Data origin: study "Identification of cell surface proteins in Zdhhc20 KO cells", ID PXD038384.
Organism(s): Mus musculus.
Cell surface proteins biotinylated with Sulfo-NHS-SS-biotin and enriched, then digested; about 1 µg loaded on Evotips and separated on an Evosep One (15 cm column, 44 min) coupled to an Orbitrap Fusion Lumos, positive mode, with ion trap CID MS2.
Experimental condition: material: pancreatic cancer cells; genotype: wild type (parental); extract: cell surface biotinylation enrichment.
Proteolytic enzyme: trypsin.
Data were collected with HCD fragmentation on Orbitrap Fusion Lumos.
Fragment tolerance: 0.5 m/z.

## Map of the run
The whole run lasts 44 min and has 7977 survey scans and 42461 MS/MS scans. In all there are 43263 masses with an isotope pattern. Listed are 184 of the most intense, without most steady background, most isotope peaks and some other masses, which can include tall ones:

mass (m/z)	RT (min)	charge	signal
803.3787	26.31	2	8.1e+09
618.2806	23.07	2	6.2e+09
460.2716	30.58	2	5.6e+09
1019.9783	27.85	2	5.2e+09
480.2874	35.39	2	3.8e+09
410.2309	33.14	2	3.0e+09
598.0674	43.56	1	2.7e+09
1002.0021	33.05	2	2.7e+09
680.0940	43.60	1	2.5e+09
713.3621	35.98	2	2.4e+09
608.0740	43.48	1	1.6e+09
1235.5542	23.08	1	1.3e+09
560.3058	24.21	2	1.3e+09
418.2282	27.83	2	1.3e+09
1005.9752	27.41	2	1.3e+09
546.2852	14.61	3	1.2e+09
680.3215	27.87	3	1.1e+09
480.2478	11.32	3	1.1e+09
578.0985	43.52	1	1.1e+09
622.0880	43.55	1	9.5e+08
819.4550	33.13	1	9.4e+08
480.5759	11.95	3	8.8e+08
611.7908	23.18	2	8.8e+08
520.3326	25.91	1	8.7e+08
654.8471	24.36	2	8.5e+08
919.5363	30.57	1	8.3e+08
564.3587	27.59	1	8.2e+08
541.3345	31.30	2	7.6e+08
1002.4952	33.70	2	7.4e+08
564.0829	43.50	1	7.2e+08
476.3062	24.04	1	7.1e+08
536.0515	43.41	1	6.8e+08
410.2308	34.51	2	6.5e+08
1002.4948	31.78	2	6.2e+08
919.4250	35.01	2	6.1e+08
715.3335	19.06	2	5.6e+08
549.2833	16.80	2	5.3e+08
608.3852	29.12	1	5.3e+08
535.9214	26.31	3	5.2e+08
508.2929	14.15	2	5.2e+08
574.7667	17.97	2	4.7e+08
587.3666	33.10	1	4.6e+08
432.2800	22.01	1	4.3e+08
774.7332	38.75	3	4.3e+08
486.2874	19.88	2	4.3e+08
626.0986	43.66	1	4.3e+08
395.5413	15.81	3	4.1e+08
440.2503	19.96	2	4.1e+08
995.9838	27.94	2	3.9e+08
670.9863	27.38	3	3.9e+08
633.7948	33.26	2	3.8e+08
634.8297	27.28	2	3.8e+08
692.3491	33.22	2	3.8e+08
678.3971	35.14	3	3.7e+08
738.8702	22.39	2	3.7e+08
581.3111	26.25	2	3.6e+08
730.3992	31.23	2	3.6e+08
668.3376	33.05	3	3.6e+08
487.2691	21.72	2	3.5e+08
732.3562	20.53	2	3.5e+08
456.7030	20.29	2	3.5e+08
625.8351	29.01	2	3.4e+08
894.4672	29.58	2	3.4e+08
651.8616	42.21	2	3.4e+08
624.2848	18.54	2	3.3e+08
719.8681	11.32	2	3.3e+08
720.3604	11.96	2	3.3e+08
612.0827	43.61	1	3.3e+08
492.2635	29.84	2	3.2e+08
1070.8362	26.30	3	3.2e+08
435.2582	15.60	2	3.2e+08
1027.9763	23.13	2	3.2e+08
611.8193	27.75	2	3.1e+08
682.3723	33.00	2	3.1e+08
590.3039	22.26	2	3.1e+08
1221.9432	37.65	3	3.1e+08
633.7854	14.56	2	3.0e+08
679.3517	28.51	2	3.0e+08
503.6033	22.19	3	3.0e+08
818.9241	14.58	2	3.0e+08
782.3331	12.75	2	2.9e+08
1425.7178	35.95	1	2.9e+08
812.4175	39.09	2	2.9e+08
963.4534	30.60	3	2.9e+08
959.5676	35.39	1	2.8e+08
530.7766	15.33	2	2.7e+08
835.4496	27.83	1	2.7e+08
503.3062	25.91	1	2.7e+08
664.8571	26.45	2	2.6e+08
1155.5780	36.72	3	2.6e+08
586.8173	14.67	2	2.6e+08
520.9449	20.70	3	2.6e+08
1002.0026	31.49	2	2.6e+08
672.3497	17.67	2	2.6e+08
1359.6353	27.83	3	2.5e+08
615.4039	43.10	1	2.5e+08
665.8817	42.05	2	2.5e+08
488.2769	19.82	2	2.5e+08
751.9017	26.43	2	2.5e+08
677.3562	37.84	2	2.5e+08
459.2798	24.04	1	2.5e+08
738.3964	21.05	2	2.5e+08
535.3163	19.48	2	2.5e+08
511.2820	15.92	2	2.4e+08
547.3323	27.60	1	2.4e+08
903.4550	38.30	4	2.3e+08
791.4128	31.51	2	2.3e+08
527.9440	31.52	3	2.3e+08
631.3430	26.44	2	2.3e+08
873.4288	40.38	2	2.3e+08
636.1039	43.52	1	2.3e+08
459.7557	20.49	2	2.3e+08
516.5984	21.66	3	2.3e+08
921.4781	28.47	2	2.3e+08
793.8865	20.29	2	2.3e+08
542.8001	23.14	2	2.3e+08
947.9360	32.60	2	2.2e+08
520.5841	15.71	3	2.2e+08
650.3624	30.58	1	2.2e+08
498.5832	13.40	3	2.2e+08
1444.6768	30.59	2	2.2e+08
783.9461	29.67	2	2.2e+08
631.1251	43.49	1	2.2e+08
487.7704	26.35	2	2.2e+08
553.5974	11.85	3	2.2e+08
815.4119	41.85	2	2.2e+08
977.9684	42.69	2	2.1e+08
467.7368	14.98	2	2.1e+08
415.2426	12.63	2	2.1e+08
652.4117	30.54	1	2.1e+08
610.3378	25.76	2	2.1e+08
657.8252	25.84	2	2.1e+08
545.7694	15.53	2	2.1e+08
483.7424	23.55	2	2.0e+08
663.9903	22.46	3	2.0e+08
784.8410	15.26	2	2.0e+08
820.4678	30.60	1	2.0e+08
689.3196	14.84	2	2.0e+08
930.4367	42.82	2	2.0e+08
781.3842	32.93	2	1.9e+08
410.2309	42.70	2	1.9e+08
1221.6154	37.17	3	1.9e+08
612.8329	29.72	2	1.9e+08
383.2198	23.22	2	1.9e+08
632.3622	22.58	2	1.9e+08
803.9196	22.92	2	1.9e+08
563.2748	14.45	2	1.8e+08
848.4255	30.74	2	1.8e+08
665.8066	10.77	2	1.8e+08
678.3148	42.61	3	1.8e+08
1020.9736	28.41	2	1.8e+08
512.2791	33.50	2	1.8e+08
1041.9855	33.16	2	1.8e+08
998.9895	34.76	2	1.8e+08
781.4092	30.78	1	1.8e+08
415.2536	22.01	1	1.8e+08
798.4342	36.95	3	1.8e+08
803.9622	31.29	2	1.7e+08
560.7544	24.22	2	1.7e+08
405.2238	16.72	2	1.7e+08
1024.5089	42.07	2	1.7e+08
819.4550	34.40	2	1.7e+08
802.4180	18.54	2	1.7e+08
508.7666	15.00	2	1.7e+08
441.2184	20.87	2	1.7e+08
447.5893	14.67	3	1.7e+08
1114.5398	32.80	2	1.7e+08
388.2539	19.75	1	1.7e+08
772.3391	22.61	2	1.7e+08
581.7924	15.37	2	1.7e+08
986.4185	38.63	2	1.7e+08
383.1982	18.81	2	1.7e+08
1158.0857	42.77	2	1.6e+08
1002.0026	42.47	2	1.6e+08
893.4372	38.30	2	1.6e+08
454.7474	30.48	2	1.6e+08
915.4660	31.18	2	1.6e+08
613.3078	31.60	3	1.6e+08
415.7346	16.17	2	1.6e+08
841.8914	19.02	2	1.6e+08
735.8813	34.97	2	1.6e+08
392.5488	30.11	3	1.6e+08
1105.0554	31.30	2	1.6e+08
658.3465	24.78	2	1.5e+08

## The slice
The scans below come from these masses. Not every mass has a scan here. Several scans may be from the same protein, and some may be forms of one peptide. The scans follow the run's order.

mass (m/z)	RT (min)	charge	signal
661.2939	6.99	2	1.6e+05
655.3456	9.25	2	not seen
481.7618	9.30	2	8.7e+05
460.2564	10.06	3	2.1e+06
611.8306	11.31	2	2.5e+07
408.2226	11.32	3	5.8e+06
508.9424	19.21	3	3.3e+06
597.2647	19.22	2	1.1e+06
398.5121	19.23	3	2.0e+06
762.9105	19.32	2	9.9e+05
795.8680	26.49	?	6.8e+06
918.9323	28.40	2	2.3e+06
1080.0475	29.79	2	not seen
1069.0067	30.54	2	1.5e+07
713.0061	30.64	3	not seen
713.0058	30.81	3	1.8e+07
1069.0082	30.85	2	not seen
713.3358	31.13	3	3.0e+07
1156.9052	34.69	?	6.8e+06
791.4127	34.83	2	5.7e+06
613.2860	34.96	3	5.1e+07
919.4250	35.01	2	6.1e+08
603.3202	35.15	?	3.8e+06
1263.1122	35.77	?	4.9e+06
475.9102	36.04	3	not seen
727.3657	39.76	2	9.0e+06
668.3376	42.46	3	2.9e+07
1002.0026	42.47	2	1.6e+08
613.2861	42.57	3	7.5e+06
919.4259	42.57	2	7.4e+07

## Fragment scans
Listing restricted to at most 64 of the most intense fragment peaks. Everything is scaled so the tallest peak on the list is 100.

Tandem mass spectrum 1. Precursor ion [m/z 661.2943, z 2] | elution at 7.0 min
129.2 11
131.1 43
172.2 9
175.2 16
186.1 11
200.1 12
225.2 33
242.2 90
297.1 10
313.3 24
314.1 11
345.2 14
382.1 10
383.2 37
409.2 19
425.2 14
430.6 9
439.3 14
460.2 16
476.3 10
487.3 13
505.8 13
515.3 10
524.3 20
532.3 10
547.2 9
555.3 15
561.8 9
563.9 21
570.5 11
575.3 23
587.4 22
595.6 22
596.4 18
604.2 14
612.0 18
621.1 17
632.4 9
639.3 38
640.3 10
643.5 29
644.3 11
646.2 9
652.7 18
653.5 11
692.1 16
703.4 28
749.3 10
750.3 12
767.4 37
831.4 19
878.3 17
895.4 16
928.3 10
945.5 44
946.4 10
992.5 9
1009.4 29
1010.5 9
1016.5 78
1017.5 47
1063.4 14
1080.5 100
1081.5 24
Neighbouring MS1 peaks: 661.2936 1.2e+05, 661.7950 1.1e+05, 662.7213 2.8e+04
Ions assigned: {"175.2": "y1", "225.2": "b2-NH3", "242.2": "b2", "313.3": "b3", "409.2": "y3", "524.3": "y4", "555.3": "b5", "639.3": "y5", "640.3": "y5 13C", "750.3": "y6-NH3", "767.4": "y6", "895.4": "y7", "992.5": "y8-NH3", "1009.4": "y8", "1010.5": "y8 13C", "1063.4": "y9-NH3", "1080.5": "y9", "1081.5": "y9 13C"}
Suggested sequence: IQANQQDDSM[Oxidation]R
Confidence in the match: 99%
Source protein: Lipolysis-stimulated lipoprotein receptor (Lsr, Q99KG5)

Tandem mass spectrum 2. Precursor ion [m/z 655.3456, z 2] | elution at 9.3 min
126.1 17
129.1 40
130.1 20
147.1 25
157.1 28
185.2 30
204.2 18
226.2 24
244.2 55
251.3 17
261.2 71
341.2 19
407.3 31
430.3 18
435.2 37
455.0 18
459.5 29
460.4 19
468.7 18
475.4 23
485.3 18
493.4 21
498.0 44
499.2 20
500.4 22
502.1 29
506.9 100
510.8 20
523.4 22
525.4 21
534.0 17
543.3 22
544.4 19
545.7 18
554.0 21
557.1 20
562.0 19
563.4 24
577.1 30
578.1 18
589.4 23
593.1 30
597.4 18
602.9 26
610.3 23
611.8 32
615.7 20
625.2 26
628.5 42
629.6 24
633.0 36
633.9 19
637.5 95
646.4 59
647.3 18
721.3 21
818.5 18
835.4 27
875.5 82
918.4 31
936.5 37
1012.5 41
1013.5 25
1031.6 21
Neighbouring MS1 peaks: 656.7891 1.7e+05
Ions assigned: {"129.1": "y1-H2O", "147.1": "y1", "157.1": "a2", "185.2": "b2", "261.2": "y2", "407.3": "a4", "435.2": "b4", "475.4": "y4", "506.9": "y9²⁺", "563.4": "y10²⁺", "589.4": "y5", "611.8": "y11²⁺", "646.4": "parent-H2O²⁺", "721.3": "b7", "818.5": "y7", "835.4": "b8", "875.5": "y8", "918.4": "b9-H2O", "936.5": "b9", "1012.5": "y9", "1013.5": "y9 13C", "1031.6": "b10-H2O"}
Suggested sequence: SPLHGTQNTINK
Confidence in the match: 99%
Source protein: Avidin (AVD, P02701, Gallus gallus), a common contaminant

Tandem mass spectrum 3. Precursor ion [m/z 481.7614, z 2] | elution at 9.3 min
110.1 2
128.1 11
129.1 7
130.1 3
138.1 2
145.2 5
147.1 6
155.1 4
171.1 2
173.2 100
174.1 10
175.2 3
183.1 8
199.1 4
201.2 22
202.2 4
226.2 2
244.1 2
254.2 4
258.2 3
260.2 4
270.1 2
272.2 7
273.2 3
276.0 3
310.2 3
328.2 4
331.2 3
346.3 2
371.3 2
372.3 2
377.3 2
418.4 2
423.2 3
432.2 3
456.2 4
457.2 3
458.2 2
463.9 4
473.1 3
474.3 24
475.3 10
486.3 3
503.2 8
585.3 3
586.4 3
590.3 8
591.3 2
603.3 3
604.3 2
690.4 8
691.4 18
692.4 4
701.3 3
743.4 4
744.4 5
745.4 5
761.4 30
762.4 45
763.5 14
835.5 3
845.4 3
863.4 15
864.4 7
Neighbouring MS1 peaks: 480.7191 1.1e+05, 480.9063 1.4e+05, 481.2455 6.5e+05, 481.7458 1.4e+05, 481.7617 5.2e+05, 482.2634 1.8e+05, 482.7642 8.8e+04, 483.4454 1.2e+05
Ions assigned: {"147.1": "y1", "173.2": "a2", "183.1": "b2-H2O", "201.2": "b2", "244.1": "a3", "254.2": "b3-H2O", "260.2": "y2", "272.2": "b3", "371.3": "y3-H2O", "486.3": "y4-NH3", "503.2": "y4", "590.3": "y5", "591.3": "y5 13C", "691.4": "y6", "692.4": "y6 13C", "744.4": "y7-H2O", "762.4": "y7", "763.5": "y7 13C", "845.4": "y8-H2O", "863.4": "y8", "864.4": "y8 13C"}
Suggested sequence: VTATSNEIK
Confidence in the match: 99%
Source protein: Avidin (AVD, P02701, Gallus gallus), a common contaminant

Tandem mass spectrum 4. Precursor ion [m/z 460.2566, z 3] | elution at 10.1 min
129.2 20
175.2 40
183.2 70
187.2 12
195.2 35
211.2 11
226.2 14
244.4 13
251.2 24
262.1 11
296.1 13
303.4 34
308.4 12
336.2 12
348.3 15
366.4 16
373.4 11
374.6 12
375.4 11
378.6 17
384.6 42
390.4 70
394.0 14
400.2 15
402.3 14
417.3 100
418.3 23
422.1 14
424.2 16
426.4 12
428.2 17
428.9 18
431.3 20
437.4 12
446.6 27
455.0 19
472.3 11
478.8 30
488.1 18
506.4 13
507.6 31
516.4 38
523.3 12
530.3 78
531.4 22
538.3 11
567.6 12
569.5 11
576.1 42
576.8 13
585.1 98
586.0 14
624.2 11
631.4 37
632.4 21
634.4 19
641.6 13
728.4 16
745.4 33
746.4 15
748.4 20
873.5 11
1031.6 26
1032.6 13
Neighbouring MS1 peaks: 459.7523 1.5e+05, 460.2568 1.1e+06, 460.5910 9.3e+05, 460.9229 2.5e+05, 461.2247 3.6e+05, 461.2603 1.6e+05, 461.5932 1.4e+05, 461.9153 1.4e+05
Ions assigned: {"175.2": "y1", "183.2": "a2", "211.2": "b2", "303.4": "y2", "348.3": "b3", "373.4": "y6²⁺", "390.4": "y10³⁺", "400.2": "y3-NH3", "417.3": "y3", "418.3": "y3 13C", "437.4": "y7²⁺", "488.1": "y8²⁺", "506.4": "b5", "516.4": "y9²⁺", "530.3": "y4", "531.4": "y4 13C", "585.1": "y10²⁺", "631.4": "y5", "634.4": "b6", "641.6": "y11²⁺", "728.4": "y6-NH3", "745.4": "y6", "746.4": "y6 13C", "748.4": "b7", "873.5": "y7", "1031.6": "y9", "1032.6": "y9 13C"}
Suggested sequence: PLHGTQNTINKR
Confidence in the match: 99%
Source protein: Avidin (AVD, P02701, Gallus gallus), a common contaminant

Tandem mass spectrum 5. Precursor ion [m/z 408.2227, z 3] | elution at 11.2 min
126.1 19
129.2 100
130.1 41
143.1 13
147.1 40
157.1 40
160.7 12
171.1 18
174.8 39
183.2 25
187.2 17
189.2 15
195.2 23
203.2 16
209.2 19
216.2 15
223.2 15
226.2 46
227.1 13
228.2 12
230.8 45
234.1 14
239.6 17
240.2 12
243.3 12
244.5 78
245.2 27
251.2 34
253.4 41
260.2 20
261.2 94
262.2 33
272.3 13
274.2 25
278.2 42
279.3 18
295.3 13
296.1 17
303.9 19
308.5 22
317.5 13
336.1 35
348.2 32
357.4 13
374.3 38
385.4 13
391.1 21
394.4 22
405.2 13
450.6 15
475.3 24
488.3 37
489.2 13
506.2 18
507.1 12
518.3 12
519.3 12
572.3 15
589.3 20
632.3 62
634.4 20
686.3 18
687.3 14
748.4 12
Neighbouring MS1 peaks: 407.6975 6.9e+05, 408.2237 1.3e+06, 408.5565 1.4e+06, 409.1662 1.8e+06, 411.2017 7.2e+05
Relative to scan 2, the neutral mass is about 87.03 Da lighter. Shared peaks include scan 2's y1, y2, y4 and y5. Moved by the same mass: that scan's b4 to 348.2 (b3 here), b7 to 634.4 (b6 here), b8 to 748.4 (b7 here).
Ions assigned: {"129.2": "y1-H2O", "147.1": "y1", "174.8": "b3²⁺", "183.2": "a2", "203.2": "b4²⁺", "261.2": "y2", "295.3": "y5²⁺", "348.2": "b3", "374.3": "y3", "405.2": "b4", "475.3": "y4", "506.2": "b5", "589.3": "y5", "634.4": "b6", "748.4": "b7"}
Suggested sequence: PLHGTQNTINK
Confidence in the match: 99%
Source protein: Avidin (AVD, P02701, Gallus gallus), a common contaminant

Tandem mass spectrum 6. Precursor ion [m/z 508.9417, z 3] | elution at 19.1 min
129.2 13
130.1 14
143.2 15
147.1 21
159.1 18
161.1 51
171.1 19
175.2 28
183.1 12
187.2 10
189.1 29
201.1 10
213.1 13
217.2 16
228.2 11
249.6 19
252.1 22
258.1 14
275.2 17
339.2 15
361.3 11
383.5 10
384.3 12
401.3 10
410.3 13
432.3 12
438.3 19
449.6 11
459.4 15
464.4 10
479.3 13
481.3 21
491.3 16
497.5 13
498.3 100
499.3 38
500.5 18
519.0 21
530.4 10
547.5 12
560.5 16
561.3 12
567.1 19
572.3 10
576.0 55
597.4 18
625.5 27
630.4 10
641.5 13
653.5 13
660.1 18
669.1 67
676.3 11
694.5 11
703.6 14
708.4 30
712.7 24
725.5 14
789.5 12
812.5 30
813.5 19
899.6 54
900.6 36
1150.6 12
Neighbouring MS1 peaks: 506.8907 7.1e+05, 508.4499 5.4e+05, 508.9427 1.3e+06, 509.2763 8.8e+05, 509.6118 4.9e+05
Ions assigned: {"161.1": "a2", "171.1": "b2-H2O", "175.2": "y1", "189.1": "b2", "258.1": "b3-H2O", "384.3": "y3-NH3 or y11³⁺", "401.3": "y3", "432.3": "b5", "498.3": "y4", "499.3": "y4 13C", "519.0": "y9²⁺", "547.5": "y10²⁺", "576.0": "y11²⁺", "597.4": "y5", "625.5": "y12²⁺", "669.1": "y13²⁺", "712.7": "y14²⁺", "725.5": "y6", "812.5": "y7", "813.5": "y7 13C", "899.6": "y8", "900.6": "y8 13C", "1150.6": "y11"}
Suggested sequence: TSSVGGHSSQVPLLR
Confidence in the match: 99%
Source protein: Lipolysis-stimulated lipoprotein receptor (Lsr, Q99KG5)

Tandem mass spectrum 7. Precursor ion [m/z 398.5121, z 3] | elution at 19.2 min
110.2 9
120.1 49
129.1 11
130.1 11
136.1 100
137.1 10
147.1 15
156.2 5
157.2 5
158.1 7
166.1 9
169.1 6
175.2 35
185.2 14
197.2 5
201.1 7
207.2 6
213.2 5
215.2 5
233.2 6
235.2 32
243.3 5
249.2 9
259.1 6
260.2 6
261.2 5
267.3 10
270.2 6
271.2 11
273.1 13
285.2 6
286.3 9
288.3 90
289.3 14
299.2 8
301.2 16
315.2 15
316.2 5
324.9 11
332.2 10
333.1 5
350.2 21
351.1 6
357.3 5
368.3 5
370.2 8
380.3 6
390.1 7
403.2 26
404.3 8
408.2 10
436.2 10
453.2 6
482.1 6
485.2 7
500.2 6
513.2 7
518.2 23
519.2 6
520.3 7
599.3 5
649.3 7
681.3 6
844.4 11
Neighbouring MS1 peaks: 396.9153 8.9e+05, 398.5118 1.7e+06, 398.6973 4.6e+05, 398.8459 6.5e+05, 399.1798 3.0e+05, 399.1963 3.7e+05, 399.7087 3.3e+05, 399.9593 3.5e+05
Ions assigned: {"110.2": "H immonium", "136.1": "Y immonium", "158.1": "y1-NH3", "175.2": "y1", "185.2": "a2", "213.2": "b2", "270.2": "y2-H2O", "271.2": "y2-NH3", "288.3": "y2", "332.2": "b3-H2O or y5-H2O²⁺", "350.2": "b3", "351.1": "b3 13C", "403.2": "y3", "404.3": "y3 13C", "500.2": "y4-H2O", "513.2": "b4", "518.2": "y4", "519.2": "y4 13C", "681.3": "y5", "844.4": "y6"}
Suggested sequence: DPHYYDDLR
Confidence in the match: 99%
Source protein: Lipolysis-stimulated lipoprotein receptor (Lsr, Q99KG5)

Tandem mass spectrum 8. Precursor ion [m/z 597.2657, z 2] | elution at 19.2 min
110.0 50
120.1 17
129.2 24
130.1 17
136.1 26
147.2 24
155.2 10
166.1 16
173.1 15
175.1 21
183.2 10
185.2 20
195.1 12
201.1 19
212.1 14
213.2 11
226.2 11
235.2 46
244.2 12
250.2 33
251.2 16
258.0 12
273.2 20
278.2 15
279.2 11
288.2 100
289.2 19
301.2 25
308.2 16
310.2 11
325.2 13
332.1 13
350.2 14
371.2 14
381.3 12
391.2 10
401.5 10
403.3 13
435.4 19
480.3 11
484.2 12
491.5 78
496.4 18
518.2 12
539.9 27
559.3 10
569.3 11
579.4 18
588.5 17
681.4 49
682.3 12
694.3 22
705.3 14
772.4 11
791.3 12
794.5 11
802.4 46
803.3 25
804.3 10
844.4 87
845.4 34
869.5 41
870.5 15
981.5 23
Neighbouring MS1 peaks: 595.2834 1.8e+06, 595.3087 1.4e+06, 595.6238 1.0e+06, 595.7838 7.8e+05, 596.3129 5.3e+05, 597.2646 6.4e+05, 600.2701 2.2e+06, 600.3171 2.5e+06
The same neutral mass as scan 7, in a different charge state and at about the same time. Recurring here: scan 7's b3, y1, y2, y3, y4, y5 and y6.
Ions assigned: {"110.0": "H immonium", "136.1": "Y immonium", "175.1": "y1", "185.2": "a2", "195.1": "b2-H2O", "288.2": "y2", "332.1": "b3-H2O", "350.2": "b3", "403.3": "y3", "491.5": "y7²⁺", "518.2": "y4", "539.9": "y8²⁺", "588.5": "parent-H2O²⁺", "681.4": "y5", "682.3": "y5 13C", "791.3": "b6", "844.4": "y6", "845.4": "y6 13C", "981.5": "y7"}
Suggested sequence: DPHYYDDLR
Confidence in the match: 99%
Source protein: Lipolysis-stimulated lipoprotein receptor (Lsr, Q99KG5)

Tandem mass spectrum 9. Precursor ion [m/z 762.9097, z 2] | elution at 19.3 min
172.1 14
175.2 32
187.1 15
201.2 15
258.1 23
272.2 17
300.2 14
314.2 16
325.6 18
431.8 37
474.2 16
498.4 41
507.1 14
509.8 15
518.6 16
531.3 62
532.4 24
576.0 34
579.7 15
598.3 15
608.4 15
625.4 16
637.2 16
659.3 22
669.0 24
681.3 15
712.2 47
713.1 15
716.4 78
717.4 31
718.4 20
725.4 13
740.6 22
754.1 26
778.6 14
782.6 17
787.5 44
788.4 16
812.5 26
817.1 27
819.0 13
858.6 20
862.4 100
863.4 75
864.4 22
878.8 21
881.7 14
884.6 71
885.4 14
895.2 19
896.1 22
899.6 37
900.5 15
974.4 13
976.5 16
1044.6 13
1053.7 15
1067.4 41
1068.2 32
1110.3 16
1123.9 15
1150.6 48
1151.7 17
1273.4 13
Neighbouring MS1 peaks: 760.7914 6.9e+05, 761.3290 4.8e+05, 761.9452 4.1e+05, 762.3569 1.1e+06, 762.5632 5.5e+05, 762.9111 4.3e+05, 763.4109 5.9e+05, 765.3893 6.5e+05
Same neutral mass as scan 6, at another charge and at about the same time. Recurring here: scan 6's y4, y6, y7, y8, y11, y11²⁺, y12²⁺ and y13²⁺.
Ions assigned: {"175.2": "y1", "258.1": "b3-H2O", "498.4": "y4", "576.0": "y11²⁺", "608.4": "b7-H2O", "625.4": "y12²⁺", "669.0": "y13²⁺", "725.4": "y6", "754.1": "parent-H2O²⁺", "812.5": "y7", "899.6": "y8", "900.5": "y8 13C", "1150.6": "y11", "1151.7": "y11 13C"}
Suggested sequence: TSSVGGHSSQVPLLR
Confidence in the match: 99%
Source protein: Lipolysis-stimulated lipoprotein receptor (Lsr, Q99KG5)

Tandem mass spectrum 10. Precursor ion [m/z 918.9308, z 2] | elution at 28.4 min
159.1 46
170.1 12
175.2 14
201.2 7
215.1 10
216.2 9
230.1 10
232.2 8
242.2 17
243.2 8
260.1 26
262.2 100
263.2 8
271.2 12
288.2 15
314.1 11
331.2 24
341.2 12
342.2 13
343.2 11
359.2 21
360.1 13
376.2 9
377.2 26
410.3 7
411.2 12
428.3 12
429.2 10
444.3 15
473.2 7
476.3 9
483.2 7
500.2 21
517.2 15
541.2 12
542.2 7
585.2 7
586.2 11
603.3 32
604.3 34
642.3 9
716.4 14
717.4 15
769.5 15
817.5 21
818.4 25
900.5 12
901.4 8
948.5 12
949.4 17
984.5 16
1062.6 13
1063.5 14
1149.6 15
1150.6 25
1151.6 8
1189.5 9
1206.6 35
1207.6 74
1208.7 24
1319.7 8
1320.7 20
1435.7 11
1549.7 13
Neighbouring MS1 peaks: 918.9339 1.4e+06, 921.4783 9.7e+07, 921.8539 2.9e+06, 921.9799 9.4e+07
Ions assigned: {"175.2": "y1", "260.1": "a2", "262.2": "y2", "271.2": "b2-NH3", "288.2": "b2", "359.2": "y3-H2O", "377.2": "y3", "476.3": "y4", "500.2": "b4-NH3", "517.2": "b4", "586.2": "y6-H2O", "604.3": "y6", "717.4": "y7", "818.4": "y8", "949.4": "y9", "1063.5": "y10", "1150.6": "y11", "1151.6": "y11 13C", "1189.5": "y12-H2O", "1207.6": "y12", "1208.7": "y12 13C", "1320.7": "y13", "1435.7": "y14", "1549.7": "y15"}
Suggested sequence: WTNDLGSNMTIGAVN[Deamidated]SR
Confidence in the match: 95%
Source protein: Avidin (AVD, P02701, Gallus gallus), a common contaminant

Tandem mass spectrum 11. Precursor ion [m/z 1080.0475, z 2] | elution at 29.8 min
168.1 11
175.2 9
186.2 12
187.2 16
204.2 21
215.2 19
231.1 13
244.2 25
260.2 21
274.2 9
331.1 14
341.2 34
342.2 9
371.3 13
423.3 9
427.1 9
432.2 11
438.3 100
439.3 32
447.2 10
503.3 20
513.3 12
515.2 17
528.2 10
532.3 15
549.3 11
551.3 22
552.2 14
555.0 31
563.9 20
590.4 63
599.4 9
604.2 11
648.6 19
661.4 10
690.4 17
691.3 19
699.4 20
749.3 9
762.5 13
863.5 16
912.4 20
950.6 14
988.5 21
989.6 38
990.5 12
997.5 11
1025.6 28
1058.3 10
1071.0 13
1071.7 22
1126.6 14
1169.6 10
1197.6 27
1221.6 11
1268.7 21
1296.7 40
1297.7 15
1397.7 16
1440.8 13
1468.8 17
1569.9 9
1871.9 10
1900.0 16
Relative to scan 3, the neutral mass is about 1196.57 Da heavier. The peaks in common include that scan's y2, y4, y5, y6, y7 and y8. Shifted by that mass: scan 3's b2 to 1397.7 (b13 here), b3 to 1468.8 (b14 here).
Ions assigned: {"186.2": "a2", "260.2": "y2", "371.3": "y3-H2O", "503.3": "y4", "555.0": "b10-H2O²⁺", "563.9": "b10²⁺", "590.4": "y5", "599.4": "b11²⁺", "691.3": "y6", "699.4": "b13²⁺", "749.3": "b7", "762.5": "y7", "863.5": "y8", "912.4": "b8", "950.6": "b18²⁺", "997.5": "a9", "1025.6": "b9", "1071.0": "parent-H2O²⁺", "1126.6": "b10", "1169.6": "a11", "1197.6": "b11", "1268.7": "a12", "1296.7": "b12", "1297.7": "b12 13C", "1397.7": "b13", "1440.8": "a14", "1468.8": "b14", "1569.9": "b15", "1871.9": "a18", "1900.0": "b18"}
Suggested sequence: RGEFTGTYITAVTATSNEIK
Confidence in the match: 90%
Source protein: Avidin (AVD, P02701, Gallus gallus), a common contaminant

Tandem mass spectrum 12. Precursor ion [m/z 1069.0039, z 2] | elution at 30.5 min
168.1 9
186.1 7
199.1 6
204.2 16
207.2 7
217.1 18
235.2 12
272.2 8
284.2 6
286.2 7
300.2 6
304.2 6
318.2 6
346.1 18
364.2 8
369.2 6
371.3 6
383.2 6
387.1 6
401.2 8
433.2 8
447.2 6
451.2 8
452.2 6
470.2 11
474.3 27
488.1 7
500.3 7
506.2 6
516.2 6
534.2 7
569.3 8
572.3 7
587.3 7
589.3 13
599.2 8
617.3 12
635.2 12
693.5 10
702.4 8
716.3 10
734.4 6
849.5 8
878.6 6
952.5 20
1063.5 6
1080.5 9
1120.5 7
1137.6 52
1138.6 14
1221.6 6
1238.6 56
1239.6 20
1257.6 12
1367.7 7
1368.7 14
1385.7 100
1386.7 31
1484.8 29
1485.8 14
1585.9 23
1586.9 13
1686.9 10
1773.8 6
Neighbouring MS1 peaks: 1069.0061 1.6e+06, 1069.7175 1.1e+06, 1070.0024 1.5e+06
Ions assigned: {"186.1": "y2-H2O", "204.2": "y2", "207.2": "a2", "217.1": "b2-H2O", "235.2": "b2", "300.2": "y3-H2O", "318.2": "y3", "346.1": "b3-H2O", "364.2": "b3", "433.2": "b4-H2O", "451.2": "b4", "474.3": "y4", "534.2": "b5-H2O", "569.3": "y10²⁺", "572.3": "y5-NH3", "589.3": "y5", "635.2": "b6-H2O", "693.5": "y12²⁺", "702.4": "y6", "734.4": "b7-H2O", "849.5": "y7", "878.6": "y16-H2O²⁺", "952.5": "y8", "1063.5": "y9-NH3", "1080.5": "y9", "1120.5": "y10-NH3", "1137.6": "y10", "1138.6": "y10 13C", "1221.6": "y11-NH3", "1238.6": "y11", "1239.6": "y11 13C", "1367.7": "y12-H2O", "1368.7": "y12-NH3", "1385.7": "y12", "1386.7": "y12 13C", "1484.8": "y13", "1485.8": "y13 13C", "1585.9": "y14", "1586.9": "y14 13C", "1686.9": "y15", "1773.8": "y16"}
Suggested sequence: FSESTTVFTGQCFIDRNGK
Confidence in the match: 99%
Source protein: Avidin (AVD, P02701, Gallus gallus), a common contaminant

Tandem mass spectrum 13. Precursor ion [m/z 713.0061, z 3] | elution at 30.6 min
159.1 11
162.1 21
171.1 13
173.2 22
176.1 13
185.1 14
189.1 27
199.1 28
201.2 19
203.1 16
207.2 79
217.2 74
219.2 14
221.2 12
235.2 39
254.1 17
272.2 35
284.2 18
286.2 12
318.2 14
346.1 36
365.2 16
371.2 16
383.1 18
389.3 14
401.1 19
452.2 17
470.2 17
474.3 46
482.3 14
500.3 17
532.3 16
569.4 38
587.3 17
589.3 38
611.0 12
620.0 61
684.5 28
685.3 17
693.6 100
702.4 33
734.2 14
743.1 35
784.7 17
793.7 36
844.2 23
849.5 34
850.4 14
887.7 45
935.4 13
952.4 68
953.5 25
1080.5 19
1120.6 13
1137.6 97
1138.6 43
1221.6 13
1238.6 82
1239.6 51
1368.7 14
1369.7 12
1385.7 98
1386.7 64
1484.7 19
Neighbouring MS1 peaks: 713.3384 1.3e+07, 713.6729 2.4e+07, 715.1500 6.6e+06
Same neutral mass as scan 12, at another charge and at about the same time. The peaks in common include scan 12's y8, y9, y10, y10²⁺, y11, y12, y12²⁺ and y13.
Ions assigned: {"207.2": "a2", "217.2": "b2-H2O", "235.2": "b2", "318.2": "y3", "346.1": "b3-H2O", "474.3": "y4", "569.4": "y10²⁺", "589.3": "y5", "611.0": "y11-H2O²⁺", "620.0": "y11²⁺", "684.5": "y12-H2O²⁺ or y6-H2O", "693.6": "y12²⁺", "702.4": "y6", "743.1": "y13²⁺", "793.7": "y14²⁺", "844.2": "y15²⁺", "849.5": "y7", "850.4": "y7 13C", "887.7": "y16²⁺", "935.4": "y8-NH3", "952.4": "y8", "953.5": "y8 13C", "1080.5": "y9", "1120.6": "y10-NH3", "1137.6": "y10", "1138.6": "y10 13C", "1221.6": "y11-NH3", "1238.6": "y11", "1239.6": "y11 13C", "1385.7": "y12", "1386.7": "y12 13C", "1484.7": "y13"}
Suggested sequence: FSESTTVFTGQCFIDRNGK
Confidence in the match: 99%
Source protein: Avidin (AVD, P02701, Gallus gallus), a common contaminant

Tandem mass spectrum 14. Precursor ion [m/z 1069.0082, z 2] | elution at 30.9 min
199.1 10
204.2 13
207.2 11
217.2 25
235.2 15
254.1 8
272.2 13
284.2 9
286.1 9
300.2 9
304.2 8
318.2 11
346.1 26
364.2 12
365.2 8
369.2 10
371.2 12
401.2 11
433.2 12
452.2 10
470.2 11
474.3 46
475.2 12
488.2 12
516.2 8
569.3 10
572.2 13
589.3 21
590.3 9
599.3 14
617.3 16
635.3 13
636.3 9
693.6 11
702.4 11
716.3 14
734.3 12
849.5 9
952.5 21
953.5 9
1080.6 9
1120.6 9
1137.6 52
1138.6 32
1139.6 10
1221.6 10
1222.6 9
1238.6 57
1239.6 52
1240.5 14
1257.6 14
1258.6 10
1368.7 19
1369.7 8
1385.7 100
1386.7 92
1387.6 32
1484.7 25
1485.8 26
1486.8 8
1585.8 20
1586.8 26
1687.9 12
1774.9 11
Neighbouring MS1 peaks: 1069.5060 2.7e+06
The same neutral mass as scan 13, at another charge and at about the same time. The peaks in common include scan 13's y8, y9, y10, y10²⁺, y11, y12, y12²⁺ and y13.
Ions assigned: {"204.2": "y2", "207.2": "a2", "217.2": "b2-H2O", "235.2": "b2", "300.2": "y3-H2O", "318.2": "y3", "346.1": "b3-H2O", "364.2": "b3", "433.2": "b4-H2O", "474.3": "y4", "475.2": "y4 13C", "569.3": "y10²⁺", "589.3": "y5", "590.3": "y5 13C", "635.3": "b6-H2O", "693.6": "y12²⁺", "702.4": "y6", "734.3": "b7-H2O", "849.5": "y7", "952.5": "y8", "953.5": "y8 13C", "1080.6": "y9", "1120.6": "y10-NH3", "1137.6": "y10", "1138.6": "y10 13C", "1221.6": "y11-NH3", "1222.6": "y11-NH3 13C", "1238.6": "y11", "1239.6": "y11 13C", "1368.7": "y12-NH3", "1369.7": "y12-NH3 13C", "1385.7": "y12", "1386.7": "y12 13C", "1484.7": "y13", "1485.8": "y13 13C", "1585.8": "y14"}
Suggested sequence: FSESTTVFTGQCFIDRNGK
Confidence in the match: 99%
Source protein: Avidin (AVD, P02701, Gallus gallus), a common contaminant

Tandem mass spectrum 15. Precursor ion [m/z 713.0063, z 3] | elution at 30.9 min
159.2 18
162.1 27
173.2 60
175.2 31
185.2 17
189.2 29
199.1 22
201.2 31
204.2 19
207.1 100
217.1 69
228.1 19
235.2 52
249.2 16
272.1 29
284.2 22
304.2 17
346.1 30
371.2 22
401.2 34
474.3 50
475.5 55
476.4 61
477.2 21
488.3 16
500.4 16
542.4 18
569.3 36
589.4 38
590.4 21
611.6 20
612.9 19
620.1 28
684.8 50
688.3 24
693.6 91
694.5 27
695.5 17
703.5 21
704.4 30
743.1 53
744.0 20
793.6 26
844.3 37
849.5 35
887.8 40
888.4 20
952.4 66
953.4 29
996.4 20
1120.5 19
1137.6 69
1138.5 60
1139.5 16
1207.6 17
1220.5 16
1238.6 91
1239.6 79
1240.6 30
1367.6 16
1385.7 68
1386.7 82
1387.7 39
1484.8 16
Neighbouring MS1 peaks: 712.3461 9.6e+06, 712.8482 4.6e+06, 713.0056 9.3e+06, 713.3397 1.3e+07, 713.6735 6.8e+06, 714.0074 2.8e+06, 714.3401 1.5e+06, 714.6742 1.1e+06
The same precursor as scan 13 and at about the same time. The peaks in common include that scan's y11²⁺, y12, y12²⁺, y13, y13²⁺, y14²⁺, y15²⁺ and y16²⁺.
Ions assigned: {"204.2": "y2", "207.1": "a2", "217.1": "b2-H2O", "235.2": "b2", "346.1": "b3-H2O", "474.3": "y4", "569.3": "y10²⁺", "589.4": "y5", "620.1": "y11²⁺", "693.6": "y12²⁺", "743.1": "y13²⁺", "793.6": "y14²⁺", "844.3": "y15²⁺", "849.5": "y7", "887.8": "y16²⁺", "952.4": "y8", "953.4": "y8 13C", "996.4": "b18²⁺", "1120.5": "y10-NH3", "1137.6": "y10", "1138.5": "y10 13C", "1238.6": "y11", "1239.6": "y11 13C", "1385.7": "y12", "1484.8": "y13"}
Suggested sequence: FSESTTVFTGQCFIDRNGK
Confidence in the match: 99%
Source protein: Avidin (AVD, P02701, Gallus gallus), a common contaminant

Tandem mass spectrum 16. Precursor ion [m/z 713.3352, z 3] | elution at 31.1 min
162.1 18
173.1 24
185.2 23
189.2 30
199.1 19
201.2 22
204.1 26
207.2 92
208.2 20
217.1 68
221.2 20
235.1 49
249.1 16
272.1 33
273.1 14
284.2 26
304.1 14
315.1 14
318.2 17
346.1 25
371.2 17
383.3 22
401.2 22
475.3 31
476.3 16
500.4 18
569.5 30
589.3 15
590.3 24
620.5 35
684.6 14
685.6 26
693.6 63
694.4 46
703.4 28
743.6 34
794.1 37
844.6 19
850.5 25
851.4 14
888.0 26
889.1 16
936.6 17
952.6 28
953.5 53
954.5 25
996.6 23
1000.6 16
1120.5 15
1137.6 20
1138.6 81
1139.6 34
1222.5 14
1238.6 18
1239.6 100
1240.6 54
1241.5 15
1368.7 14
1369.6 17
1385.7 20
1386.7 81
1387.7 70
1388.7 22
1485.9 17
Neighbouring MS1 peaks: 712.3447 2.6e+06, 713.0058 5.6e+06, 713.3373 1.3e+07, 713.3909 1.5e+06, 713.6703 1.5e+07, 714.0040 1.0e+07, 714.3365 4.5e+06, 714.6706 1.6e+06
Relative to scan 14, the neutral mass is about 0.98 Da heavier. Shared peaks include scan 14's b2, y2, y10²⁺ and y12²⁺.
Ions assigned: {"204.1": "y2", "207.2": "a2", "217.1": "b2-H2O", "235.1": "b2", "346.1": "b3-H2O", "475.3": "y4", "569.5": "y10²⁺", "590.3": "y5", "620.5": "y11²⁺", "693.6": "y12²⁺", "703.4": "y6", "743.6": "y13²⁺", "794.1": "y14²⁺", "844.6": "y15²⁺", "850.5": "y7", "851.4": "y7 13C", "888.0": "y16²⁺", "952.6": "y17²⁺", "953.5": "y8", "954.5": "y8 13C", "1000.6": "b9", "1120.5": "y10-H2O", "1138.6": "y10", "1139.6": "y10 13C", "1222.5": "y11-NH3", "1239.6": "y11", "1240.6": "y11 13C", "1368.7": "y12-H2O", "1369.6": "y12-NH3", "1386.7": "y12", "1387.7": "y12 13C", "1485.9": "y13"}
Suggested sequence: FSESTTVFTGQCFIDRN[Deamidated]GK
Confidence in the match: 90%
Source protein: Avidin (AVD, P02701, Gallus gallus), a common contaminant

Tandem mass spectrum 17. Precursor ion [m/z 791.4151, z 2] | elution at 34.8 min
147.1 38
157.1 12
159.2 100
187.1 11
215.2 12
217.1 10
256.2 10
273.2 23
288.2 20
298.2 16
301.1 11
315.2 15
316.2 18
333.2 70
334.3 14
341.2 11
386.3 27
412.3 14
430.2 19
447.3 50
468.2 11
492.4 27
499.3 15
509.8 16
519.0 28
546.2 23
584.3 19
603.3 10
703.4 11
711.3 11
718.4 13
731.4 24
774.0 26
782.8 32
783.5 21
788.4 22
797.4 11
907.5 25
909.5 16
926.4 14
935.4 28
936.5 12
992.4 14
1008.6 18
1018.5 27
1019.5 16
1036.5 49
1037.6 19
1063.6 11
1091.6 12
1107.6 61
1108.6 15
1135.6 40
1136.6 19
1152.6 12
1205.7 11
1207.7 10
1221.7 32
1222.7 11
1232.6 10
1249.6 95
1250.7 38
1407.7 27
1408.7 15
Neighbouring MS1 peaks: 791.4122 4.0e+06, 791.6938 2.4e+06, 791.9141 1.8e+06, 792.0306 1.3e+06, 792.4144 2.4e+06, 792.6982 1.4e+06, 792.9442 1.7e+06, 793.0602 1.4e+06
Ions assigned: {"147.1": "y1", "159.2": "W immonium", "315.2": "y2-H2O", "316.2": "y2-NH3", "333.2": "y2", "386.3": "b3", "430.2": "y3-NH3", "447.3": "y3", "468.2": "b8²⁺", "519.0": "b9²⁺", "546.2": "y4", "584.3": "b5", "703.4": "a6", "718.4": "b12²⁺", "731.4": "b6", "782.8": "parent-H2O²⁺", "788.4": "b7", "907.5": "a8", "935.4": "b8", "936.5": "b8 13C", "1008.6": "a9", "1018.5": "b9-H2O", "1036.5": "b9", "1037.6": "b9 13C", "1135.6": "b10", "1136.6": "b10 13C", "1221.7": "a11", "1232.6": "b11-NH3", "1249.6": "b11", "1250.7": "b11 13C", "1407.7": "y12-H2O or a12"}
Suggested sequence: RTQPTFGFTVNWK
Confidence in the match: 99%
Source protein: Avidin (AVD, P02701, Gallus gallus), a common contaminant

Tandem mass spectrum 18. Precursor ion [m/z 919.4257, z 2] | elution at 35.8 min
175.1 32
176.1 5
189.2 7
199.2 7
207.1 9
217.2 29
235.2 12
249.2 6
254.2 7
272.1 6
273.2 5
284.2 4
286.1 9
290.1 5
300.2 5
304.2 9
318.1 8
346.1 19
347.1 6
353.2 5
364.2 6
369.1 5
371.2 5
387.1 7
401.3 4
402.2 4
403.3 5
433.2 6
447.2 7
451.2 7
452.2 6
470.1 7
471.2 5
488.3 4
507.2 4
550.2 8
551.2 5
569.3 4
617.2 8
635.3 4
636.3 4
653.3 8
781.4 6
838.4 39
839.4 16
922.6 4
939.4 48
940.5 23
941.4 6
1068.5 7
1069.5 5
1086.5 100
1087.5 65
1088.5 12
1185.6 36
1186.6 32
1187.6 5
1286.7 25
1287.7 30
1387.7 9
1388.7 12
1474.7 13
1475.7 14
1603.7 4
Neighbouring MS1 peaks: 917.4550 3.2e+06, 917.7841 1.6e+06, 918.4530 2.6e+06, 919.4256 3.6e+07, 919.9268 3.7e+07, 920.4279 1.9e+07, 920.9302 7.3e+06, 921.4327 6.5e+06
Compared with scan 12, the neutral mass is about 299.16 Da lighter. Shared peaks include that scan's b2, b3 and b4. Moved by the same mass: scan 12's y4 to 175.1 (y1 here), y5 to 290.1 (y2 here), y6 to 403.3 (y3 here), y7 to 550.2 (y4 here), y9 to 781.4 (y6 here).
Ions assigned: {"175.1": "y1", "207.1": "a2", "217.2": "b2-H2O", "235.2": "b2", "272.1": "y2-H2O", "290.1": "y2", "346.1": "b3-H2O", "364.2": "b3", "403.3": "y3", "433.2": "b4-H2O", "451.2": "b4", "550.2": "y4", "653.3": "b6 or y5", "781.4": "y6", "838.4": "y7", "839.4": "y7 13C", "939.4": "y8", "940.5": "y8 13C", "1068.5": "y9-H2O", "1086.5": "y9", "1087.5": "y9 13C", "1185.6": "y10", "1186.6": "y10 13C", "1286.7": "y11", "1387.7": "y12", "1474.7": "y13", "1475.7": "y13 13C", "1603.7": "y14"}
Suggested sequence: FSESTTVFTGQCFIDR
Confidence in the match: 99%
Source protein: Avidin (AVD, P02701, Gallus gallus), a common contaminant

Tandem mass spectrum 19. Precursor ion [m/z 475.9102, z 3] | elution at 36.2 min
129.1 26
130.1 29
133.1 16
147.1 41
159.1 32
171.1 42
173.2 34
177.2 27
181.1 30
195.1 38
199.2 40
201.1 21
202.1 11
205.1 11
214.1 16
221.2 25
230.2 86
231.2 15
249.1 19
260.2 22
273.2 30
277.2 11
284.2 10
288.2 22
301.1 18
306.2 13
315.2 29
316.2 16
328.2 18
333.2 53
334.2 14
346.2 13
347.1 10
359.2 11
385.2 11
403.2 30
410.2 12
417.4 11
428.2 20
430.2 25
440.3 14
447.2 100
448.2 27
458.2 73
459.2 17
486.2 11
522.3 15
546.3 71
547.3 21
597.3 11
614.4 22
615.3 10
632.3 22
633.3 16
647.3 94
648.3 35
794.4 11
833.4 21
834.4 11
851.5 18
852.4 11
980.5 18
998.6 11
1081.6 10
Against scan 17, this peptide measures about 156.11 Da lighter. The peaks in common include that scan's y1, y2, y3 and y4. Moved by the same mass: that scan's b3 to 230.2 (b2 here), b5 to 428.2 (b4 here), b7 to 632.3 (b6 here).
Ions assigned: {"129.1": "y1-H2O", "130.1": "y1-NH3", "147.1": "y1", "159.1": "W immonium", "230.2": "b2", "315.2": "y2-H2O", "333.2": "y2", "410.2": "b4-H2O", "417.4": "y7-H2O²⁺", "428.2": "b4", "430.2": "y3-NH3", "447.2": "y3", "448.2": "y3 13C", "546.3": "y4", "632.3": "b6", "647.3": "y5", "648.3": "y5 13C", "794.4": "y6", "851.5": "y7", "852.4": "y7 13C", "998.6": "y8"}
Suggested sequence: TQPTFGFTVNWK
Confidence in the match: 99%
Source protein: Avidin (AVD, P02701, Gallus gallus), a common contaminant

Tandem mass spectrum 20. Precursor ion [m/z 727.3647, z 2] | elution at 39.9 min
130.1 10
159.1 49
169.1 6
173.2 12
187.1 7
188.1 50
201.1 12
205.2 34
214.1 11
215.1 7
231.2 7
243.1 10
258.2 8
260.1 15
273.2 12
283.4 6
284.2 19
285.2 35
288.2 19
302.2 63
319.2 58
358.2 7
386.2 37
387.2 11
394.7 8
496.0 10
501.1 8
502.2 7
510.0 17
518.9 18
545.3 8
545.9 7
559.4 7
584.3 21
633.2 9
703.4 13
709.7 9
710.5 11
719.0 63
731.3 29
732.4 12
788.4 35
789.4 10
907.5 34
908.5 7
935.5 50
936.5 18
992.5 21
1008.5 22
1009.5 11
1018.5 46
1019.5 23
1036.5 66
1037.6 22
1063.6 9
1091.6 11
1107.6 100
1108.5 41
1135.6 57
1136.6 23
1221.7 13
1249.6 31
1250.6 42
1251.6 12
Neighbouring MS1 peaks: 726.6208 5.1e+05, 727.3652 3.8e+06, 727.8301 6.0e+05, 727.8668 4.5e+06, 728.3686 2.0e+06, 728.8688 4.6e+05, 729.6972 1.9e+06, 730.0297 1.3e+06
Compared with scan 17, this peptide measures about 128.10 Da lighter. Shared peaks include that scan's b5, b6, b7, b8, b9, b9²⁺, b10 and b11. Moved by the same mass: scan 17's y2 to 205.2 (y1 here), y3 to 319.2 (y2 here).
Ions assigned: {"159.1": "W immonium", "187.1": "y1-H2O", "205.2": "y1", "258.2": "b2", "302.2": "y2-NH3", "319.2": "y2", "358.2": "a3", "386.2": "b3", "387.2": "b3 13C", "394.7": "b7²⁺", "501.1": "y4-H2O", "518.9": "b9²⁺", "559.4": "b10-H2O²⁺", "584.3": "b5", "703.4": "a6", "731.3": "b6", "732.4": "b6 13C", "788.4": "b7", "789.4": "b7 13C", "935.5": "b8", "936.5": "b8 13C", "1008.5": "a9", "1018.5": "b9-H2O", "1036.5": "b9", "1037.6": "b9 13C", "1135.6": "b10", "1136.6": "b10 13C", "1221.7": "a11", "1249.6": "b11"}
Suggested sequence: RTQPTFGFTVNW
Confidence in the match: 99%
Source protein: Avidin (AVD, P02701, Gallus gallus), a common contaminant

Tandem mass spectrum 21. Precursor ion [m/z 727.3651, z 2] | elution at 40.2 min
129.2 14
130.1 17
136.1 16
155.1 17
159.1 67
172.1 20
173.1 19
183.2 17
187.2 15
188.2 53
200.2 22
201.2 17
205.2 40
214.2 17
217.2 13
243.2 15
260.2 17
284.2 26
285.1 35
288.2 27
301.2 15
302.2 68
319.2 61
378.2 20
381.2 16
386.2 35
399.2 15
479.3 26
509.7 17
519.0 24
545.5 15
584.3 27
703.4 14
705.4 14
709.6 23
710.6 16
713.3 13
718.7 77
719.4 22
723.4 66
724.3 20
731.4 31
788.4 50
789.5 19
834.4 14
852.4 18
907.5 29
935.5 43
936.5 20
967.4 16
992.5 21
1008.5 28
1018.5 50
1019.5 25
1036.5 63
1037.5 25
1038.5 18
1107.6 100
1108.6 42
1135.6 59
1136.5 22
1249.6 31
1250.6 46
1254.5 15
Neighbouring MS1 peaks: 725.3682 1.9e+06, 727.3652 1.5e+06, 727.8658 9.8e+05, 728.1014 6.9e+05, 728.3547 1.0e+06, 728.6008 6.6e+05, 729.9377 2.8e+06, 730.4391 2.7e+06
Same precursor as scan 20 and at about the same time. Recurring here: scan 20's b7, b8, b9, b9²⁺, b10, b11, y1 and y2.
Ions assigned: {"129.2": "a1", "159.1": "W immonium", "187.2": "y1-H2O", "205.2": "y1", "301.2": "y2-H2O", "319.2": "y2", "386.2": "b3", "519.0": "b9²⁺", "584.3": "b5", "703.4": "a6", "713.3": "b6-H2O", "718.7": "parent-H2O²⁺", "723.4": "y6", "724.3": "y6 13C", "731.4": "b6", "788.4": "b7", "789.5": "b7 13C", "852.4": "y7-H2O", "907.5": "a8", "935.5": "b8", "936.5": "b8 13C", "1008.5": "a9", "1018.5": "b9-H2O", "1036.5": "b9", "1037.5": "b9 13C", "1135.6": "b10", "1136.5": "b10 13C", "1249.6": "b11"}
Suggested sequence: RTQPTFGFTVNW
Confidence in the match: 99%
Source protein: Avidin (AVD, P02701, Gallus gallus), a common contaminant

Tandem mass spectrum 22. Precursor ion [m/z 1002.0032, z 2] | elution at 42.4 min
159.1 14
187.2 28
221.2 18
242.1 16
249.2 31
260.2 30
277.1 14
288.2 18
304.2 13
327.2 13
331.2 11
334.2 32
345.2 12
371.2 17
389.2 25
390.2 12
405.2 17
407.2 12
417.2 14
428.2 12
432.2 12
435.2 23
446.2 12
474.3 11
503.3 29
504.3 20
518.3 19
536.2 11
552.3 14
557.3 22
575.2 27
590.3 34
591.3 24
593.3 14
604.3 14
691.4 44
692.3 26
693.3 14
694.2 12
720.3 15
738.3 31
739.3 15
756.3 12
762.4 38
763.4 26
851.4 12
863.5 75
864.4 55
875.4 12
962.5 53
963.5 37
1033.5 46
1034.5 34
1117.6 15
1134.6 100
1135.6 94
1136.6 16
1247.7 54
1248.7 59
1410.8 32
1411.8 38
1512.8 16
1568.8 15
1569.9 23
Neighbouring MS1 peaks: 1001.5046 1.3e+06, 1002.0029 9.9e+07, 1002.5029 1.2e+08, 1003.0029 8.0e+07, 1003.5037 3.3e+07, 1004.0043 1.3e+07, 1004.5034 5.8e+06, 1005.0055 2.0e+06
Against scan 11, the neutral mass is about 156.09 Da lighter. Shared peaks include scan 11's y2, y4, y5, y6, y7 and y8. Moved by the same mass: that scan's b7 to 593.3 (b6 here), b8 to 756.3 (b7 here).
Ions assigned: {"159.1": "a2", "187.2": "b2", "242.1": "y2-H2O", "260.2": "y2", "334.2": "b3", "371.2": "y3-H2O", "389.2": "y3", "407.2": "a4", "417.2": "b4-H2O", "435.2": "b4", "474.3": "b5-H2O", "503.3": "y4", "575.2": "b6-H2O", "590.3": "y5", "593.3": "b6", "691.4": "y6", "692.3": "y6 13C", "738.3": "b7-H2O", "739.3": "b7-H2O 13C", "756.3": "b7", "762.4": "y7", "851.4": "b8-H2O", "863.5": "y8", "962.5": "y9", "963.5": "y9 13C", "1033.5": "y10", "1034.5": "y10 13C", "1117.6": "y11-NH3", "1134.6": "y11", "1247.7": "y12", "1410.8": "y13", "1568.8": "y15"}
Suggested sequence: GEFTGTYITAVTATSNEIK
Confidence in the match: 99%
Source protein: Avidin (AVD, P02701, Gallus gallus), a common contaminant

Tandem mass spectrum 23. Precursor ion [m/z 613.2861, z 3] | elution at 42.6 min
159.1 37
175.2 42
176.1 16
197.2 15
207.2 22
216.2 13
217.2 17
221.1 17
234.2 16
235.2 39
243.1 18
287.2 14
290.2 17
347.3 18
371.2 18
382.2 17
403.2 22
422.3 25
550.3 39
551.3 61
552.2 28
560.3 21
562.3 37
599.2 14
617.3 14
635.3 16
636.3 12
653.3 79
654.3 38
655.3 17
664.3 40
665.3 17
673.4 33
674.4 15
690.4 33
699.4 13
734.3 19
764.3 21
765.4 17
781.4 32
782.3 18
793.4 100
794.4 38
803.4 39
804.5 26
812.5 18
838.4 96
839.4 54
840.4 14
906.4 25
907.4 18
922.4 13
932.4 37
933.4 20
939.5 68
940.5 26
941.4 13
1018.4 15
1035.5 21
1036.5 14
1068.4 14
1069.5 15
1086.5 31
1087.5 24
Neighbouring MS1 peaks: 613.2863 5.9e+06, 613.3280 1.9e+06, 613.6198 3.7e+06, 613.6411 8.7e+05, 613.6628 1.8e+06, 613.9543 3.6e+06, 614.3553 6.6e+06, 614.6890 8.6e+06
The same neutral mass as scan 18, in a different charge state, but 7 min later. Shared peaks include scan 18's y1, y2, y3, y4, y6, y7, y8 and y9.
Ions assigned: {"175.2": "y1", "207.2": "a2", "235.2": "b2", "290.2": "y2", "403.2": "y3", "550.3": "y4", "653.3": "y5 or b6", "734.3": "b7-H2O", "764.3": "y6-NH3", "781.4": "y6", "782.3": "y6 13C", "838.4": "y7", "839.4": "y7 13C", "922.4": "y8-NH3", "939.5": "y8", "940.5": "y8 13C", "1069.5": "y9-NH3", "1086.5": "y9", "1087.5": "y9 13C"}
Suggested sequence: FSESTTVFTGQCFIDR
Confidence in the match: 99%
Source protein: Avidin (AVD, P02701, Gallus gallus), a common contaminant

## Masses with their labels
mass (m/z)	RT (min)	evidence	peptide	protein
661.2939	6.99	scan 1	IQANQQDDSM[Oxidation]R	Lsr
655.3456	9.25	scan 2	SPLHGTQNTINK	AVD of Gallus gallus, a contaminant
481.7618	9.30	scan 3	VTATSNEIK	AVD of Gallus gallus, a contaminant
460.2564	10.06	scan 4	PLHGTQNTINKR	AVD of Gallus gallus, a contaminant
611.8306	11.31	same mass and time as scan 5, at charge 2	PLHGTQNTINK	AVD of Gallus gallus, a contaminant
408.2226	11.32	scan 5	PLHGTQNTINK	AVD of Gallus gallus, a contaminant
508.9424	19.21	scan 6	TSSVGGHSSQVPLLR	Lsr
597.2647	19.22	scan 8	DPHYYDDLR	Lsr
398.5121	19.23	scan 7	DPHYYDDLR	Lsr
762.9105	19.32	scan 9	TSSVGGHSSQVPLLR	Lsr
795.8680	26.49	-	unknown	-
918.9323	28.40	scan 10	WTNDLGSNMTIGAVN[Deamidated]SR	AVD of Gallus gallus, a contaminant
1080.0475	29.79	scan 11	RGEFTGTYITAVTATSNEIK	AVD of Gallus gallus, a contaminant
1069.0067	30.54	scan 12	FSESTTVFTGQCFIDRNGK	AVD of Gallus gallus, a contaminant
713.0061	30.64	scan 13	FSESTTVFTGQCFIDRNGK	AVD of Gallus gallus, a contaminant
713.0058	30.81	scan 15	FSESTTVFTGQCFIDRNGK	AVD of Gallus gallus, a contaminant
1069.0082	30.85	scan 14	FSESTTVFTGQCFIDRNGK	AVD of Gallus gallus, a contaminant
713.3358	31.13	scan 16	FSESTTVFTGQCFIDRN[Deamidated]GK	AVD of Gallus gallus, a contaminant
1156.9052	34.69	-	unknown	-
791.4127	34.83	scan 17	RTQPTFGFTVNWK	AVD of Gallus gallus, a contaminant
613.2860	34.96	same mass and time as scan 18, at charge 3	FSESTTVFTGQCFIDR	AVD of Gallus gallus, a contaminant
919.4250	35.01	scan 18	FSESTTVFTGQCFIDR	AVD of Gallus gallus, a contaminant
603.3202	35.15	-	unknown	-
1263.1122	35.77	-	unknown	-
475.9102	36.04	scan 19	TQPTFGFTVNWK	AVD of Gallus gallus, a contaminant
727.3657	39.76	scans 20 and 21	RTQPTFGFTVNW	AVD of Gallus gallus, a contaminant
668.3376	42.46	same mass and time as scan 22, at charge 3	GEFTGTYITAVTATSNEIK	AVD of Gallus gallus, a contaminant
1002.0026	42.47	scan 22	GEFTGTYITAVTATSNEIK	AVD of Gallus gallus, a contaminant
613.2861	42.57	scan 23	FSESTTVFTGQCFIDR	AVD of Gallus gallus, a contaminant
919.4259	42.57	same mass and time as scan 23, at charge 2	FSESTTVFTGQCFIDR	AVD of Gallus gallus, a contaminant

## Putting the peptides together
- Scans 1, 6, 7, 8 and 9: 3 peptides of Lipolysis-stimulated lipoprotein receptor (Lsr, Q99KG5). These scans cover residues 306-320, 336-346 and 491-499 of its 594 residues.
- Scans 2, 3, 4, 5, 10, 11, 12, 13, 14, 15, 16, 17, 18, 19, 20, 21, 22 and 23: 12 peptides of Avidin (AVD, P02701, Gallus gallus), a common contaminant. These scans cover residues 34-69 and 71-114 of its 152 residues.